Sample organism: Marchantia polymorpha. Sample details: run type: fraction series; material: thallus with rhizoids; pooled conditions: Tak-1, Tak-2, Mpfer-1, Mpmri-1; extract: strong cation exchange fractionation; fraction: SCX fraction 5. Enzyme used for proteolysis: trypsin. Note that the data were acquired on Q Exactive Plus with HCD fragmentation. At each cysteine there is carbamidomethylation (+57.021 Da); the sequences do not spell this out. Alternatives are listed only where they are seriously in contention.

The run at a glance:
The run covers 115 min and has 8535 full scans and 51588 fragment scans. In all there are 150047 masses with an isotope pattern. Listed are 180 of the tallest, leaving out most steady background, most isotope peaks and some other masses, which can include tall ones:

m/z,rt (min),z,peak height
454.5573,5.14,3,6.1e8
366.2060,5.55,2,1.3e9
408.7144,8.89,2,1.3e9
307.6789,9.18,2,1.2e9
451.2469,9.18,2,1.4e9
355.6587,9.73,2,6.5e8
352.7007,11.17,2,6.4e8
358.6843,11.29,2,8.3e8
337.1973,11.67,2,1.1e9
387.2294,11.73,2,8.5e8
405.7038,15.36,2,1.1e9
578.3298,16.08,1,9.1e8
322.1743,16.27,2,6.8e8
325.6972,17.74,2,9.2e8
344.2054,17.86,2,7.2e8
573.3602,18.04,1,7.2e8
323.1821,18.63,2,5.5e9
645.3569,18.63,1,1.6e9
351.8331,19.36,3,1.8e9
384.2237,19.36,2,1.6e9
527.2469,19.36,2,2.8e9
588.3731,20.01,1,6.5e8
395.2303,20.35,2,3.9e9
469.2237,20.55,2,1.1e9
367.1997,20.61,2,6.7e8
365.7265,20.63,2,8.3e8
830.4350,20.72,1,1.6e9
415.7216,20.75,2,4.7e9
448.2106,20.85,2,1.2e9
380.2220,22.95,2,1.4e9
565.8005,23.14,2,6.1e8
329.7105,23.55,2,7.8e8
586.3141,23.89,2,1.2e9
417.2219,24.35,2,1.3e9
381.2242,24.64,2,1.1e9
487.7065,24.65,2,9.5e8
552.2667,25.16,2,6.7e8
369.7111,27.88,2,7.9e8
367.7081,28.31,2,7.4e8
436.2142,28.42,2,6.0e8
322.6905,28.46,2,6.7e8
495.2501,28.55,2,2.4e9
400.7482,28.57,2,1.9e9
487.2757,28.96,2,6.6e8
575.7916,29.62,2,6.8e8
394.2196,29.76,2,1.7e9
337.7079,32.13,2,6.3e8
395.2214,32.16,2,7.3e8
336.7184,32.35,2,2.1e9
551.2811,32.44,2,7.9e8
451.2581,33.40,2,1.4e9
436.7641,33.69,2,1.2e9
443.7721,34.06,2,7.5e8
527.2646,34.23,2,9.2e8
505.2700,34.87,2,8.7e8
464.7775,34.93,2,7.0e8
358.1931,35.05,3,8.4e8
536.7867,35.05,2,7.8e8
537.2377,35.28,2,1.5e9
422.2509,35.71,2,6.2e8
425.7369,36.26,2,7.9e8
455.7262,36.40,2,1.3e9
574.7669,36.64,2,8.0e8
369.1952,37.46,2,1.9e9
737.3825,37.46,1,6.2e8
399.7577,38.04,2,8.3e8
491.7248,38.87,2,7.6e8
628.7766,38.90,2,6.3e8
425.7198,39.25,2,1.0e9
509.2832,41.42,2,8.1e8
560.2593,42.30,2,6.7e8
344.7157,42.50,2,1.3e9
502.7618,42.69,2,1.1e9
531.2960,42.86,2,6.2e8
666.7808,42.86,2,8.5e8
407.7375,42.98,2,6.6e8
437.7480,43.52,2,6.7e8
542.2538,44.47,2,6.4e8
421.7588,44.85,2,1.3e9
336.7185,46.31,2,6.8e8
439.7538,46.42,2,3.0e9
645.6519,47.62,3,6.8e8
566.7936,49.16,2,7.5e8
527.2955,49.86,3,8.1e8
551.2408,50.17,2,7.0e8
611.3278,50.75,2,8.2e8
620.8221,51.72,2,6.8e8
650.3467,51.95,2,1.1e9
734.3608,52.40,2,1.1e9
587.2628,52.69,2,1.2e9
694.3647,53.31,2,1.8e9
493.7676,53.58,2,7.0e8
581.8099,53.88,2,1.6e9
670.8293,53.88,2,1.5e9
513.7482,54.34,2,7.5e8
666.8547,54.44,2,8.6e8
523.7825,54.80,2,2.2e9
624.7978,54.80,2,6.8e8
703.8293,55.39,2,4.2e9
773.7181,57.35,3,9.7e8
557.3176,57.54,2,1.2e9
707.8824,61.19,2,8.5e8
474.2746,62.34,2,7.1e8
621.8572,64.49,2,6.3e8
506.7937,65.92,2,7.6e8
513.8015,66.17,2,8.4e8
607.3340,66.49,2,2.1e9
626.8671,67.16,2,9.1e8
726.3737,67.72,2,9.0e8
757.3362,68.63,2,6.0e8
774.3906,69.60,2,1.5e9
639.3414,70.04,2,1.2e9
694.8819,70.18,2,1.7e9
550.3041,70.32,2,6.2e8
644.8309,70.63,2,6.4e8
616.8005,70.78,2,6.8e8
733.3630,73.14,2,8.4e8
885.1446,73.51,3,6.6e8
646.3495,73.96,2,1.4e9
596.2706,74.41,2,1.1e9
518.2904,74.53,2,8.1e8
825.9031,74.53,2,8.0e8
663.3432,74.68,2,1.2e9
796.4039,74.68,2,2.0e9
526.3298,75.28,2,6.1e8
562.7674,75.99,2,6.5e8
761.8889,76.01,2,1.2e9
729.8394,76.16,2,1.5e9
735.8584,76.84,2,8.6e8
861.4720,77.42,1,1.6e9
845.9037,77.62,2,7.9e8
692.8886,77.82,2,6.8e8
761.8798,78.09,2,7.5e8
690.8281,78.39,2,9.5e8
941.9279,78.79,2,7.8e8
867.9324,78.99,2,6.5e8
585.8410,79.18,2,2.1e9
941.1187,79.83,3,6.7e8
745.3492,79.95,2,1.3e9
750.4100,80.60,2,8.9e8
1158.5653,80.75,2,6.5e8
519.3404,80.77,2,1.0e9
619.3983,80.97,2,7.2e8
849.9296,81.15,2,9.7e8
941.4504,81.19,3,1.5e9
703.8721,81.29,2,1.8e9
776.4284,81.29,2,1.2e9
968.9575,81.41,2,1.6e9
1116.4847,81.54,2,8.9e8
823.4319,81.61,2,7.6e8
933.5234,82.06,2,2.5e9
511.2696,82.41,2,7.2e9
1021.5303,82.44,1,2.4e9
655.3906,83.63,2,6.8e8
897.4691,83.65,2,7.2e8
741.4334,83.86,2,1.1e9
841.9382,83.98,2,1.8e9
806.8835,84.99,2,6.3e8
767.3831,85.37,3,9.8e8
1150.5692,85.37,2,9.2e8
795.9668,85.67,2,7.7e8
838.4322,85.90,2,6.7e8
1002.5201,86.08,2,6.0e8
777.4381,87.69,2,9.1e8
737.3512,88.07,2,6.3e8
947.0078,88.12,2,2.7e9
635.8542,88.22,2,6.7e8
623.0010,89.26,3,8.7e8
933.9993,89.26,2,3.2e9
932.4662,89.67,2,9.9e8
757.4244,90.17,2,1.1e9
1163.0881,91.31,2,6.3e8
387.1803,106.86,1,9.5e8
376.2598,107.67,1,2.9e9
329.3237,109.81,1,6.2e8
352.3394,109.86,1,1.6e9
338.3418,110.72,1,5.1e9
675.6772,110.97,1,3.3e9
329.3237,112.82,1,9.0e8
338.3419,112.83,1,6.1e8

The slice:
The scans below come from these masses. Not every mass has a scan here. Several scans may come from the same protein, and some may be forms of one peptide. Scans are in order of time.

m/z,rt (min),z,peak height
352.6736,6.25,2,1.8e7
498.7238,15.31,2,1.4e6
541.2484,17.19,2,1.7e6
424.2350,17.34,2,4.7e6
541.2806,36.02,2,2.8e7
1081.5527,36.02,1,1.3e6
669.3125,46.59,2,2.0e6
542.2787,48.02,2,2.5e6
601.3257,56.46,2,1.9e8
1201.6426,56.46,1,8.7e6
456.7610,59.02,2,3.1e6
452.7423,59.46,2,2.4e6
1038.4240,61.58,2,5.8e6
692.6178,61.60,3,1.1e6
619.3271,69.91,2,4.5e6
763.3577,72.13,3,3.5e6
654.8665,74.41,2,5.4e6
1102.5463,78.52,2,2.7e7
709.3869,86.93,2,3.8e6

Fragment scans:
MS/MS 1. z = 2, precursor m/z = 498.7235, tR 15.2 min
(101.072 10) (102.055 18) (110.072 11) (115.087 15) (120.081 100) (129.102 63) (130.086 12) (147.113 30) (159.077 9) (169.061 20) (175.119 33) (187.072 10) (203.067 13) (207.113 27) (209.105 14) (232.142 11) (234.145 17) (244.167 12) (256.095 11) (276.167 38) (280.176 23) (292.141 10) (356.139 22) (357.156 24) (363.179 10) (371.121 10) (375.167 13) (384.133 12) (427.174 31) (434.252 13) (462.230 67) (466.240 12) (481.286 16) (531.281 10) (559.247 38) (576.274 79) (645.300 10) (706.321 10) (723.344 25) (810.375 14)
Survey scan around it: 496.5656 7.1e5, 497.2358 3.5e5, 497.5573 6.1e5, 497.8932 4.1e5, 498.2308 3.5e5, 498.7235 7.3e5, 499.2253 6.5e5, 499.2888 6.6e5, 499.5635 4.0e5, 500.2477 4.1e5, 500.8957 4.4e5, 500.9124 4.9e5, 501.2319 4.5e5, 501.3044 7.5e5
Assigned peaks:
m/z 175.119: y1
m/z 276.167: y2
m/z 462.230: y4
m/z 576.274: y5
m/z 723.344: y6
m/z 810.375: y7
m/z 187.072: b2
m/z 559.247: y5-NH3
m/z 706.321: y6-NH3
m/z 169.061: b2-H2O
m/z 256.095: b3-H2O
m/z 102.055: a1
m/z 159.077: a2
m/z 120.081: Imm-F
Suggested sequence: EGSFNGETR (confidence 99%)
Source protein: 1,3-beta-glucan synthase (MARPO_0031s0080, A0A2R6X7M5)

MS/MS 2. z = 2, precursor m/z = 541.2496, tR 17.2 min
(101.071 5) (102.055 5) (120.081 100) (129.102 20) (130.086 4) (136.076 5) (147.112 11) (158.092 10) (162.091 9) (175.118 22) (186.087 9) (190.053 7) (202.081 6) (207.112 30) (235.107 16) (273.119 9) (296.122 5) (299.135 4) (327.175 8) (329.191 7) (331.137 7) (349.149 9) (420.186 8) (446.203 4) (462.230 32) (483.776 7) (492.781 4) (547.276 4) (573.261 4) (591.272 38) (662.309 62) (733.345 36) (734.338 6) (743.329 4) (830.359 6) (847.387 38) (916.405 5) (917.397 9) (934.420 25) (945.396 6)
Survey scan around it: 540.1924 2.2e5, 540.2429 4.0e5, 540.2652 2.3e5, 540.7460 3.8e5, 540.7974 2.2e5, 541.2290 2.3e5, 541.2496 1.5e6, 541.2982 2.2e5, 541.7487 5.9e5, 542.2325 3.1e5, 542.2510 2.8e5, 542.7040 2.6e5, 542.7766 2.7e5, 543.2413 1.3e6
Assigned peaks:
m/z 175.118: y1
m/z 462.230: y4
m/z 591.272: y5
m/z 662.309: y6
m/z 733.345: y7
m/z 847.387: y8
m/z 934.420: y9
m/z 235.107: b2
m/z 349.149: b3
m/z 420.186: b4
m/z 158.092: y1-NH3
m/z 573.261: y5-H2O
m/z 830.359: y8-NH3
m/z 916.405: y9-H2O
m/z 917.397: y9-NH3
m/z 331.137: b3-H2O
m/z 207.112: a2
m/z 186.087: int. NA
m/z 202.081: int. SN
m/z 273.119: int. SNA
m/z 102.055: Imm-E
m/z 120.081: Imm-F
Suggested sequence: FSNAAEGTER (confidence 99%)
Source protein: Legumain prodomain domain-containing protein (Mp_1g01450, A0AAF6AKD1)

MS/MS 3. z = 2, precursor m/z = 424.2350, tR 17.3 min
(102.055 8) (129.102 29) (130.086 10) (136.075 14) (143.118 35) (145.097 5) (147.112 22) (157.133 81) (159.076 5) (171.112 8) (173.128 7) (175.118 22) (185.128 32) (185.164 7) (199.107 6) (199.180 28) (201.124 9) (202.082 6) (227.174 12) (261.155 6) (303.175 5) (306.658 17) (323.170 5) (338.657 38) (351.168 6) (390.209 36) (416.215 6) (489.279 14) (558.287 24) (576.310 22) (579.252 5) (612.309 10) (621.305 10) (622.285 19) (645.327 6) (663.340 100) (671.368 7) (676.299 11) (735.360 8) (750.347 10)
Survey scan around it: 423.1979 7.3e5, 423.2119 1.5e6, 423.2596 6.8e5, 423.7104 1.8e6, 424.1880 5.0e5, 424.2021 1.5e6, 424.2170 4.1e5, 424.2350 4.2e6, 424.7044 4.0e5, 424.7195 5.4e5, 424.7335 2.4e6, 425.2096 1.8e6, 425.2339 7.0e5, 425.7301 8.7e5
Assigned peaks:
m/z 175.118: y1
m/z 390.209: y4
m/z 489.279: y5
m/z 576.310: y6
m/z 663.340: y7
m/z 185.128: b2
m/z 645.327: y7-H2O
m/z 323.170: y7-H2O++
m/z 157.133: a2
m/z 159.076: int. SA
m/z 173.128: int. LS-CO
m/z 201.124: int. LS
Suggested sequence: ALSSVGSAR (confidence 99%)
Source protein: Bulb-type lectin domain-containing protein (Mp_7g13130, A0AAF6BZ20)

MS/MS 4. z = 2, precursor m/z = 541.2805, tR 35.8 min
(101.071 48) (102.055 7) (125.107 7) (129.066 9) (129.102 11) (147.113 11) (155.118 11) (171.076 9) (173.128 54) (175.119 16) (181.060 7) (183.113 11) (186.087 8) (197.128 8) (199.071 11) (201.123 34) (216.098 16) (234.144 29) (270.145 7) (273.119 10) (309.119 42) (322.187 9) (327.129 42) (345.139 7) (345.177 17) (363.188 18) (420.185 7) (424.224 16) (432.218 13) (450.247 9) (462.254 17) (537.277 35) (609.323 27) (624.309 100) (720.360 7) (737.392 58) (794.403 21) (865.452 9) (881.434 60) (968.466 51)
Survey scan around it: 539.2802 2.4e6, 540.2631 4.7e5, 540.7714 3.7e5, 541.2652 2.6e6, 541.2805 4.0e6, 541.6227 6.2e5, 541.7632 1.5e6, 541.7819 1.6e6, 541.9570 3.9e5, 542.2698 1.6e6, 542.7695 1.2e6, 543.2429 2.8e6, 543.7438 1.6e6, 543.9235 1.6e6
Assigned peaks:
m/z 147.113: y1
m/z 234.144: y2
m/z 363.188: y3
m/z 462.254: y4
m/z 609.323: y5
m/z 794.403: y7
m/z 881.434: y8
m/z 968.466: y9
m/z 201.123: b2
m/z 345.177: b4
m/z 129.102: y1-H2O
m/z 720.360: y6-NH3
m/z 432.218: y8-H2O++
m/z 183.113: b2-H2O
m/z 270.145: b3-H2O
m/z 173.128: a2
m/z 186.087: int. GQ
m/z 273.119: int. SGQ
m/z 420.185: int. SGQF
m/z 101.071: Imm-Q
m/z 102.055: Imm-E
Suggested sequence: LSSGQFVESK (confidence 99%)
Source protein: Bulb-type lectin domain-containing protein (Mp_7g13130, A0AAF6BZ20)

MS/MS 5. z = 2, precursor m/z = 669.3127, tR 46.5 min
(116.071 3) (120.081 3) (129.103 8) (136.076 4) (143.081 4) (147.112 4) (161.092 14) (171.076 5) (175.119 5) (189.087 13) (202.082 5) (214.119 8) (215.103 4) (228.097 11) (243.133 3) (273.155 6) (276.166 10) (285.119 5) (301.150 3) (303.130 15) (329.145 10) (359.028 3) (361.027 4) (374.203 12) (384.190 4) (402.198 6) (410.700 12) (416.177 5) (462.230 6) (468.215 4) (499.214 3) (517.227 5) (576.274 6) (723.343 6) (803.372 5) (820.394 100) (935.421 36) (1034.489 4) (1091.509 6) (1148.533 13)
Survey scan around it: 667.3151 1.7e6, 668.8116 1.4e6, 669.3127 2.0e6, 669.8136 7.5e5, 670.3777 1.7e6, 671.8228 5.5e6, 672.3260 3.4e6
Assigned peaks:
m/z 175.119: y1
m/z 276.166: y2
m/z 462.230: y4
m/z 576.274: y5
m/z 723.343: y6
m/z 820.394: y7
m/z 410.700: y7++
m/z 935.421: y8
m/z 468.215: y8++
m/z 1034.489: y9
m/z 1091.509: y10
m/z 1148.533: y11
m/z 189.087: b2
m/z 303.130: b4
m/z 402.198: b5
m/z 517.227: b6
m/z 803.372: y7-NH3
m/z 171.076: b2-H2O
m/z 228.097: b3-H2O
m/z 285.119: b4-H2O
m/z 384.190: b5-H2O
m/z 499.214: b6-H2O
m/z 161.092: a2
m/z 374.203: a5
m/z 202.082: int. SGG
m/z 214.119: int. GGV
m/z 215.103: int. VD
m/z 301.150: int. SGGV
m/z 329.145: int. GGVD
m/z 120.081: Imm-F
Suggested sequence: TSGGVDPFNGETR selected as M+1 (confidence 99%)
Source protein: 1,3-beta-glucan synthase (MARPO_0031s0080, A0A2R6X7M5)

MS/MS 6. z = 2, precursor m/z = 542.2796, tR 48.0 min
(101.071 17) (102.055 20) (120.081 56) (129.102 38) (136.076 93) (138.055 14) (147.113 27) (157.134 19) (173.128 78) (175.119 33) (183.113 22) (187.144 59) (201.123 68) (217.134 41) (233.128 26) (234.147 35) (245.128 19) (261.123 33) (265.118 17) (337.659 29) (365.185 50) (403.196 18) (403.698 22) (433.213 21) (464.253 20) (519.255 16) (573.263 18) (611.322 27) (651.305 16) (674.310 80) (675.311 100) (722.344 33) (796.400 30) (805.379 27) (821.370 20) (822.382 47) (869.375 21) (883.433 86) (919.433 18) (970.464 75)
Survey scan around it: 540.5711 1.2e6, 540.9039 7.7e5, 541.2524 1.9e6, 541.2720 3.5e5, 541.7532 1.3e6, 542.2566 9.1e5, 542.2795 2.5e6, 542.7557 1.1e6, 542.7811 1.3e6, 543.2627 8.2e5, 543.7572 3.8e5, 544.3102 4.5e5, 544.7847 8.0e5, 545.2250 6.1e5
Assigned peaks:
m/z 147.113: y1
m/z 234.147: y2
m/z 365.185: y3
m/z 464.253: y4
m/z 611.322: y5
m/z 796.400: y7
m/z 883.433: y8
m/z 970.464: y9
m/z 201.123: b2
m/z 129.102: y1-H2O
m/z 433.213: y8-H2O++
m/z 183.113: b2-H2O
m/z 919.433: b9-H2O
m/z 173.128: a2
m/z 101.071: Imm-Q
m/z 120.081: Imm-F
Suggested sequence: LSSGQFVMSK (confidence 99%)
Source protein: Bulb-type lectin domain-containing protein (Mp_7g13130, A0AAF6BZ20)

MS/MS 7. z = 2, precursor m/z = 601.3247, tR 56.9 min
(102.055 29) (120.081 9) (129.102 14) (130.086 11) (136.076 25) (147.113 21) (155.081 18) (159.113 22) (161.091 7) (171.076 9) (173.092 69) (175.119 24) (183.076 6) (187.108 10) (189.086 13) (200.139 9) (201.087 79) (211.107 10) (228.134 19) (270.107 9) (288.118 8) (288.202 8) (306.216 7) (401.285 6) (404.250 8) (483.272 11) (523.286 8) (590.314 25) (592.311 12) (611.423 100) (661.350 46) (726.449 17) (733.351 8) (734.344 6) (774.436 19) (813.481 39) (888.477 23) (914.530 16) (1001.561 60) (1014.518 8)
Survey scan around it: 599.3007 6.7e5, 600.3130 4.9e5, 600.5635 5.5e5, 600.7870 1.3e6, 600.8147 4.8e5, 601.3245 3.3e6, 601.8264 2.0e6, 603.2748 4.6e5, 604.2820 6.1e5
Assigned peaks:
m/z 147.113: y1
m/z 404.250: y4
m/z 590.314: y6
m/z 661.350: y7
m/z 774.436: y8
m/z 888.477: y9
m/z 1001.561: y10
m/z 201.087: b2
m/z 129.102: y1-H2O
m/z 130.086: y1-NH3
m/z 183.076: b2-H2O
m/z 523.286: b5-H2O
m/z 102.055: a1
m/z 173.092: a2
m/z 200.139: int. LN-CO
m/z 228.134: int. LN
Suggested sequence: EALNLAGESGIK (confidence 99%)
Source protein: Bulb-type lectin domain-containing protein (Mp_7g13130, A0AAF6BZ20)
Looks chimeric with: AESTSDPILLR (2+, m/z 601.33): y1 175.119, b3 288.118, y2 288.202, y3 401.285, y5 611.423, y6 726.449, y7 813.481, y8 914.530

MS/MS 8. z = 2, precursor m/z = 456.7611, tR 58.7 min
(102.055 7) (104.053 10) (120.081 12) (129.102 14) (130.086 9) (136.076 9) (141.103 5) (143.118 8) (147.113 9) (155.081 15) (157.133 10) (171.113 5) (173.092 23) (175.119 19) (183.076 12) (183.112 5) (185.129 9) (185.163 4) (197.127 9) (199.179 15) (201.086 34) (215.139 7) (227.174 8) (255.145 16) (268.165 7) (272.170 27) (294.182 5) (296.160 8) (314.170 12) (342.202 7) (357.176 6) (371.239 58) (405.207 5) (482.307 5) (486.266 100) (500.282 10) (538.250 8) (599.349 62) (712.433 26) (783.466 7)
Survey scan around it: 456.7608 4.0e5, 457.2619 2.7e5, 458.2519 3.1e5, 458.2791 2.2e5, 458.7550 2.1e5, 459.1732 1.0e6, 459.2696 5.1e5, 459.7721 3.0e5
Assigned peaks:
m/z 175.119: y1
m/z 272.170: y2
m/z 371.239: y3
m/z 486.266: y4
m/z 599.349: y5
m/z 712.433: y6
m/z 783.466: y7
m/z 201.086: b2
m/z 314.170: b3
m/z 255.145: y2-NH3
m/z 183.076: b2-H2O
m/z 296.160: b3-H2O
m/z 102.055: a1
m/z 173.092: a2
m/z 157.133: int. AL-CO
m/z 185.129: int. AL
m/z 197.127: int. VP
m/z 199.179: int. LL-CO
m/z 227.174: int. LL
m/z 342.202: int. LLD
Suggested sequence: EALLDVPR (confidence 99%)
Source protein: 1,3-beta-glucan synthase (MARPO_0031s0080, A0A2R6X7M5)

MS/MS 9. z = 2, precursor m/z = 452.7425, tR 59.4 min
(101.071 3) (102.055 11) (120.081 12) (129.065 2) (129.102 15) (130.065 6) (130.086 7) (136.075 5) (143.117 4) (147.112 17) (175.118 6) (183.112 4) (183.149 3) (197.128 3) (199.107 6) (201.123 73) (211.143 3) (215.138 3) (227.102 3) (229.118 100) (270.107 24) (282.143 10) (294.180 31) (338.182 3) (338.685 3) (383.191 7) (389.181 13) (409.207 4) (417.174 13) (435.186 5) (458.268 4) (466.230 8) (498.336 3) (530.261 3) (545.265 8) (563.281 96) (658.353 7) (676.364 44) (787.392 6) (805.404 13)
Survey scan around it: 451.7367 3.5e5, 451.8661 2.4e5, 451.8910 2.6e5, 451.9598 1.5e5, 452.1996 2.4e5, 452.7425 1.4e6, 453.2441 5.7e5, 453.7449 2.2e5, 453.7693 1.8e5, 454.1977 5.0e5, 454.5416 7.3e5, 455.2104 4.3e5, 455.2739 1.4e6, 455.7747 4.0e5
Assigned peaks:
m/z 147.112: y1
m/z 294.180: y2
m/z 409.207: y3
m/z 466.230: y4
m/z 563.281: y5
m/z 282.143: y5++
m/z 676.364: y6
m/z 338.685: y6++
m/z 805.404: y7
m/z 229.118: b2
m/z 129.102: y1-H2O
m/z 130.086: y1-NH3
m/z 545.265: y5-H2O
m/z 658.353: y6-H2O
m/z 787.392: y7-H2O
m/z 201.123: a2
m/z 183.149: int. LP-CO
m/z 211.143: int. LP
m/z 270.107: int. PGD
m/z 383.191: int. LPGD
m/z 417.174: int. PGDF
m/z 102.055: Imm-E
m/z 120.081: Imm-F
Suggested sequence: VELPGDFK (confidence 99%)
Source protein: 1,3-beta-glucan synthase (MARPO_0031s0080, A0A2R6X7M5)

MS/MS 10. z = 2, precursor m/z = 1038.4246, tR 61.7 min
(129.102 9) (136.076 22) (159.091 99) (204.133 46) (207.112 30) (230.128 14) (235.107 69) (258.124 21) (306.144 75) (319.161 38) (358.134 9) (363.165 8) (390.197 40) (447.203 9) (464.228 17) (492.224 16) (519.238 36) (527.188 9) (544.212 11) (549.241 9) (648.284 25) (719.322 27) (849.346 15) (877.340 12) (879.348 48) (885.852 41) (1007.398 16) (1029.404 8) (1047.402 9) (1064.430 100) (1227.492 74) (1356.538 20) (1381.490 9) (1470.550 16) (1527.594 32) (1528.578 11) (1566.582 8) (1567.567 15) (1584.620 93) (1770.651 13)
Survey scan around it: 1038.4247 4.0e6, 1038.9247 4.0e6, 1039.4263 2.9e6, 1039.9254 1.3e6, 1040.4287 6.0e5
Assigned peaks:
m/z 204.133: y2
m/z 319.161: y3
m/z 390.197: y4
m/z 519.238: y5
m/z 648.284: y6
m/z 719.322: y7
m/z 879.348: y8
m/z 1007.398: y9
m/z 1064.430: y10
m/z 1227.492: y11
m/z 1356.538: y12
m/z 1527.594: y14
m/z 1584.620: y15
m/z 885.852: y16++
m/z 235.107: b2
m/z 306.144: b3
m/z 492.224: b4
m/z 549.241: b5
m/z 849.346: b8
m/z 129.102: y1-H2O
m/z 1047.402: y10-NH3
m/z 877.340: y16-NH3++
m/z 207.112: a2
m/z 464.228: a4
m/z 1029.404: p-H2O++
m/z 230.128: int. AW-CO
m/z 258.124: int. AW
m/z 358.134: int. GGNE
m/z 136.076: Imm-Y
m/z 159.091: Imm-W
Suggested sequence: AYAWGGNEYGQCAEEADGK (confidence 99%)
Source protein: RCC1-like domain-containing protein (AXG93_1765s1010, A0A176VGA7)

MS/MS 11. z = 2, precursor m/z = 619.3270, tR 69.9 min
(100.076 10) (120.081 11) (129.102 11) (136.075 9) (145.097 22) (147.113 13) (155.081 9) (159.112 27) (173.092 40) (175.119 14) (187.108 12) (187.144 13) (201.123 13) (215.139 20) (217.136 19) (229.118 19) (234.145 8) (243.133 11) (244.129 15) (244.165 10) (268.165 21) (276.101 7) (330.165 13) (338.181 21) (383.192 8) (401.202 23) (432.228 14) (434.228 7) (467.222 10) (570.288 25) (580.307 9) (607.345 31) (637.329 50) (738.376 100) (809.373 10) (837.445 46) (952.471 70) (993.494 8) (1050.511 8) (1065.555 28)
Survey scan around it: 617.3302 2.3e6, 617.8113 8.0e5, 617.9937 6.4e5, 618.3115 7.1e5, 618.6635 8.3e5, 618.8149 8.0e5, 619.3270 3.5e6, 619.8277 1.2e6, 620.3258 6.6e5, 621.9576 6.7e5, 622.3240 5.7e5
Assigned peaks:
m/z 175.119: y1
m/z 338.181: y2
m/z 467.222: y3
m/z 580.307: y4
m/z 637.329: y5
m/z 738.376: y6
m/z 837.445: y7
m/z 952.471: y8
m/z 1065.555: y9
m/z 173.092: b2
m/z 401.202: b4
m/z 155.081: b2-H2O
m/z 268.165: b3-H2O
m/z 383.192: b4-H2O
m/z 145.097: a2
m/z 187.144: int. TL-CO
m/z 201.123: int. VT
m/z 215.139: int. TL
m/z 229.118: int. LD
m/z 243.133: int. IE
m/z 330.165: int. TLD
m/z 136.075: Imm-Y
Suggested sequence: ATLDVTGIEYR (confidence 99%)
Source protein: 1,3-beta-glucan synthase (MARPO_0031s0080, A0A2R6X7M5)

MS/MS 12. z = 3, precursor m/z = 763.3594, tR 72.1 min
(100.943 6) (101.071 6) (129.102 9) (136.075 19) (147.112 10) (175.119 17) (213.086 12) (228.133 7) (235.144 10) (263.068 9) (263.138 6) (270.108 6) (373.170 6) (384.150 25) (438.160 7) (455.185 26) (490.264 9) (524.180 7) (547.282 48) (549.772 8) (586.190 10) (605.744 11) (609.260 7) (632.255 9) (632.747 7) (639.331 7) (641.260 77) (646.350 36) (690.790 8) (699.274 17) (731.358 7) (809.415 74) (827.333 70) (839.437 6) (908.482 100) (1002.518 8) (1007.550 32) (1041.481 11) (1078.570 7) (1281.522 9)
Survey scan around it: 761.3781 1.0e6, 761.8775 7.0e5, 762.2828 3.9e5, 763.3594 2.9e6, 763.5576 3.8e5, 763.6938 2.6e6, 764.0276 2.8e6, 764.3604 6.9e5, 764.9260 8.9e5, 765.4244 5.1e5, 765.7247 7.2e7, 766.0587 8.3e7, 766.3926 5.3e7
Assigned peaks:
m/z 175.119: y1
m/z 490.264: y4
m/z 547.282: y5
m/z 646.350: y6
m/z 809.415: y7
m/z 908.482: y8
m/z 1007.550: y9
m/z 586.190: b5
m/z 699.274: b6
m/z 827.333: b7
m/z 605.744: b11++
m/z 1281.522: b12
m/z 641.260: b12++
m/z 690.790: b13++
m/z 632.255: b12-H2O++
m/z 632.747: b12-NH3++
m/z 213.086: int. PD
m/z 235.144: int. VY-CO
m/z 263.138: int. VY
m/z 270.108: int. PDG
m/z 373.170: int. GSVE
m/z 384.150: int. PDGN
m/z 455.185: int. PDGNA
m/z 101.071: Imm-Q
m/z 136.075: Imm-Y
Suggested sequence: DGHM[Oxidation]ELQPDGNAVVYVGSVER (confidence 99%)
Source protein: Bulb-type lectin domain-containing protein (Mp_7g13130, A0AAF6BZ20)

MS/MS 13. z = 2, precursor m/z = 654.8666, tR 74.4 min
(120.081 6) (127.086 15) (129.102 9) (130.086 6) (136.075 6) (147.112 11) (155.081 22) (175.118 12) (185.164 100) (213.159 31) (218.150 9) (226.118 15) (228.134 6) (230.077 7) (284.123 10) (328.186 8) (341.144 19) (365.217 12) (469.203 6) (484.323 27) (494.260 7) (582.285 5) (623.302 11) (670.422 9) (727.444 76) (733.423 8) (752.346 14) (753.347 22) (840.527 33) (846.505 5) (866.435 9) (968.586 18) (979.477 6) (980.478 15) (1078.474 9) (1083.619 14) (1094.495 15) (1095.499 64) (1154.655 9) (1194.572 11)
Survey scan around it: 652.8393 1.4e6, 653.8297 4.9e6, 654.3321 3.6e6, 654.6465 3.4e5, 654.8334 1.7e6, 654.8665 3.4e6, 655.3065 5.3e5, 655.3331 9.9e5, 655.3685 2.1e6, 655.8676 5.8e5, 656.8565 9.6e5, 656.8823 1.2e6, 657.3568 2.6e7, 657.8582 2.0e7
Assigned peaks:
m/z 175.118: y1
m/z 484.323: y4
m/z 670.422: y6
m/z 727.444: y7
m/z 840.527: y8
m/z 968.586: y9
m/z 1083.619: y10
m/z 1154.655: y11
m/z 155.081: b2
m/z 226.118: b3
m/z 341.144: b4
m/z 469.203: b5
m/z 582.285: b6
m/z 127.086: a2
m/z 284.123: int. PAD
Suggested sequence: GPADQLGSVPLVR (confidence 99%)
Source protein: Vacuolar protein-sorting-associated protein 36 (AXG93_1860s1380, A0A176VEF5)
Looks chimeric with: LVDNLEEEFAK (2+, m/z 653.83): y1 147.112, b2 213.159, y2 218.150, b3 328.186, y3 365.217, y4 494.260, y5 623.302, y6 752.346, y8 979.477, y9 1094.495

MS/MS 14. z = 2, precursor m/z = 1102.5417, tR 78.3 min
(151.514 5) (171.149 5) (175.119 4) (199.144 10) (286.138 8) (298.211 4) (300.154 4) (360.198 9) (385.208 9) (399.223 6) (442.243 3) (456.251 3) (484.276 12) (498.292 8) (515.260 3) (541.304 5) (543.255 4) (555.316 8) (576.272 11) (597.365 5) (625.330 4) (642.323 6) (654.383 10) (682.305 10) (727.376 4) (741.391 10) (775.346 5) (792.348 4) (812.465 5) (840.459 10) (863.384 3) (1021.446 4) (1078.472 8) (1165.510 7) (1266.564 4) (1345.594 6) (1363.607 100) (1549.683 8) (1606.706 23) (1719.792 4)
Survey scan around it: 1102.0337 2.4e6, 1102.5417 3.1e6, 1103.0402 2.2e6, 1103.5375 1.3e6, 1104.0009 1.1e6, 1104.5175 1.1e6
Assigned peaks:
m/z 175.119: y1
m/z 360.198: y3
m/z 576.272: y5
m/z 792.348: y7
m/z 863.384: y8
m/z 1021.446: y10
m/z 1078.472: y11
m/z 1165.510: y12
m/z 1266.564: y13
m/z 1363.607: y14
m/z 682.305: y14++
m/z 1549.683: y15
m/z 775.346: y15++
m/z 1606.706: y16
m/z 1719.792: y17
m/z 199.144: b2
m/z 298.211: b3
m/z 484.276: b5
m/z 597.365: b6
m/z 654.383: b7
m/z 840.459: b8
m/z 1345.594: y14-H2O
m/z 171.149: a2
m/z 812.465: a8
m/z 286.138: int. VGE
m/z 300.154: int. GEI
m/z 385.208: int. VVGE
m/z 399.223: int. VGEI
Suggested sequence: VVVGEIGWPTSGGTATDTDNAR selected as M+1 (confidence 99%)
Source protein: Bulb-type lectin domain-containing protein (Mp_7g13130, A0AAF6BZ20)

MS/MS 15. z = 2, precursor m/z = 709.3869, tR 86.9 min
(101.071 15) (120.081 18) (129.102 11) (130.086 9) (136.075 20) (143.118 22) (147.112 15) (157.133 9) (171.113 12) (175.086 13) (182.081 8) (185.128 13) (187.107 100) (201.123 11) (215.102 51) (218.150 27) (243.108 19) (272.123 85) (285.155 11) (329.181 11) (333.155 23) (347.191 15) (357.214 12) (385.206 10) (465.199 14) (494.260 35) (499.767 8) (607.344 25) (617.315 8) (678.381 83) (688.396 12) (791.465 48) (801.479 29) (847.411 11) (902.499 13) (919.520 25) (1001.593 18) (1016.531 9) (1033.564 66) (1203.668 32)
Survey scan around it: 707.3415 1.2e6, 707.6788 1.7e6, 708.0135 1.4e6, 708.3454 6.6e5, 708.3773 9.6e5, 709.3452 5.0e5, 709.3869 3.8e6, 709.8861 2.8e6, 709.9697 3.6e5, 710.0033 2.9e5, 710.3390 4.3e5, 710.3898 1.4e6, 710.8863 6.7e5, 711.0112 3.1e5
Assigned peaks:
m/z 147.112: y1
m/z 218.150: y2
m/z 347.191: y3
m/z 494.260: y4
m/z 607.344: y5
m/z 678.381: y6
m/z 791.465: y7
m/z 919.520: y8
m/z 1033.564: y9
m/z 1203.668: y11
m/z 215.102: b2
m/z 272.123: b3
m/z 385.206: b4
m/z 129.102: y1-H2O
m/z 130.086: y1-NH3
m/z 201.123: y2-NH3
m/z 329.181: y3-H2O
m/z 902.499: y8-NH3
m/z 1016.531: y9-NH3
m/z 187.107: a2
m/z 357.214: a4
m/z 143.118: int. GL-CO
m/z 157.133: int. IA-CO
m/z 171.113: int. GL
m/z 185.128: int. IA
m/z 243.108: int. NQ
m/z 285.155: int. GLN
m/z 101.071: Imm-Q
m/z 120.081: Imm-F
Suggested sequence: DVGLNQIALFEAK (confidence 99%)
Source protein: 1,3-beta-glucan synthase (MARPO_0031s0080, A0A2R6X7M5)

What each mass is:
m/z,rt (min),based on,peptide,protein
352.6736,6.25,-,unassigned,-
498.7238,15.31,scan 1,EGSFNGETR,"1,3-beta-glucan synthase (A0A2R6X7M5)"
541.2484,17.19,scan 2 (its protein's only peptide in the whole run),FSNAAEGTER,Legumain prodomain domain-containing protein (A0AAF6AKD1) (rests on one peptide)
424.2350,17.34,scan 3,ALSSVGSAR,Bulb-type lectin domain-containing protein (A0AAF6BZ20)
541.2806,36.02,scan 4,LSSGQFVESK,Bulb-type lectin domain-containing protein (A0AAF6BZ20)
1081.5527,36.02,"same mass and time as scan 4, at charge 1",LSSGQFVESK,Bulb-type lectin domain-containing protein (A0AAF6BZ20)
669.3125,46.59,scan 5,TSGGVDPFNGETR selected as M+1,"1,3-beta-glucan synthase (A0A2R6X7M5)"
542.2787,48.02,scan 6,LSSGQFVMSK,Bulb-type lectin domain-containing protein (A0AAF6BZ20)
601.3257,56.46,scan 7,EALNLAGESGIK,Bulb-type lectin domain-containing protein (A0AAF6BZ20)
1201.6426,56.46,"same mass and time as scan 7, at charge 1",EALNLAGESGIK,Bulb-type lectin domain-containing protein (A0AAF6BZ20)
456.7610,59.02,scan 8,EALLDVPR,"1,3-beta-glucan synthase (A0A2R6X7M5)"
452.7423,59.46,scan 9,VELPGDFK,"1,3-beta-glucan synthase (A0A2R6X7M5)"
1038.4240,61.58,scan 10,AYAWGGNEYGQCAEEADGK,RCC1-like domain-containing protein (A0A176VGA7)
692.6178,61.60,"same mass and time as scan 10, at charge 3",AYAWGGNEYGQCAEEADGK,RCC1-like domain-containing protein (A0A176VGA7)
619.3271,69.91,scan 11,ATLDVTGIEYR,"1,3-beta-glucan synthase (A0A2R6X7M5)"
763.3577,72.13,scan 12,DGHM[Oxidation]ELQPDGNAVVYVGSVER,Bulb-type lectin domain-containing protein (A0AAF6BZ20)
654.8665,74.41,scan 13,GPADQLGSVPLVR,Vacuolar protein-sorting-associated protein 36 (A0A176VEF5)
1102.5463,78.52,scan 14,VVVGEIGWPTSGGTATDTDNAR selected as M+1,Bulb-type lectin domain-containing protein (A0AAF6BZ20)
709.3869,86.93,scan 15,DVGLNQIALFEAK,"1,3-beta-glucan synthase (A0A2R6X7M5)"

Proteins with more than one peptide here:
- Scans 1, 5, 8, 9, 11 and 15: 6 peptides of 1,3-beta-glucan synthase (MARPO_0031s0080, A0A2R6X7M5). These scans cover residues 544-554, 901-908, 1056-1077, 1184-1191 and 1347-1359 of its 1821 residues.
- Scans 3, 4, 6, 7, 12 and 14: 6 peptides of Bulb-type lectin domain-containing protein (Mp_7g13130, A0AAF6BZ20). These scans cover residues 67-75, 120-131, 235-256, 331-340, 444-453 and 827-847 of its 898 residues.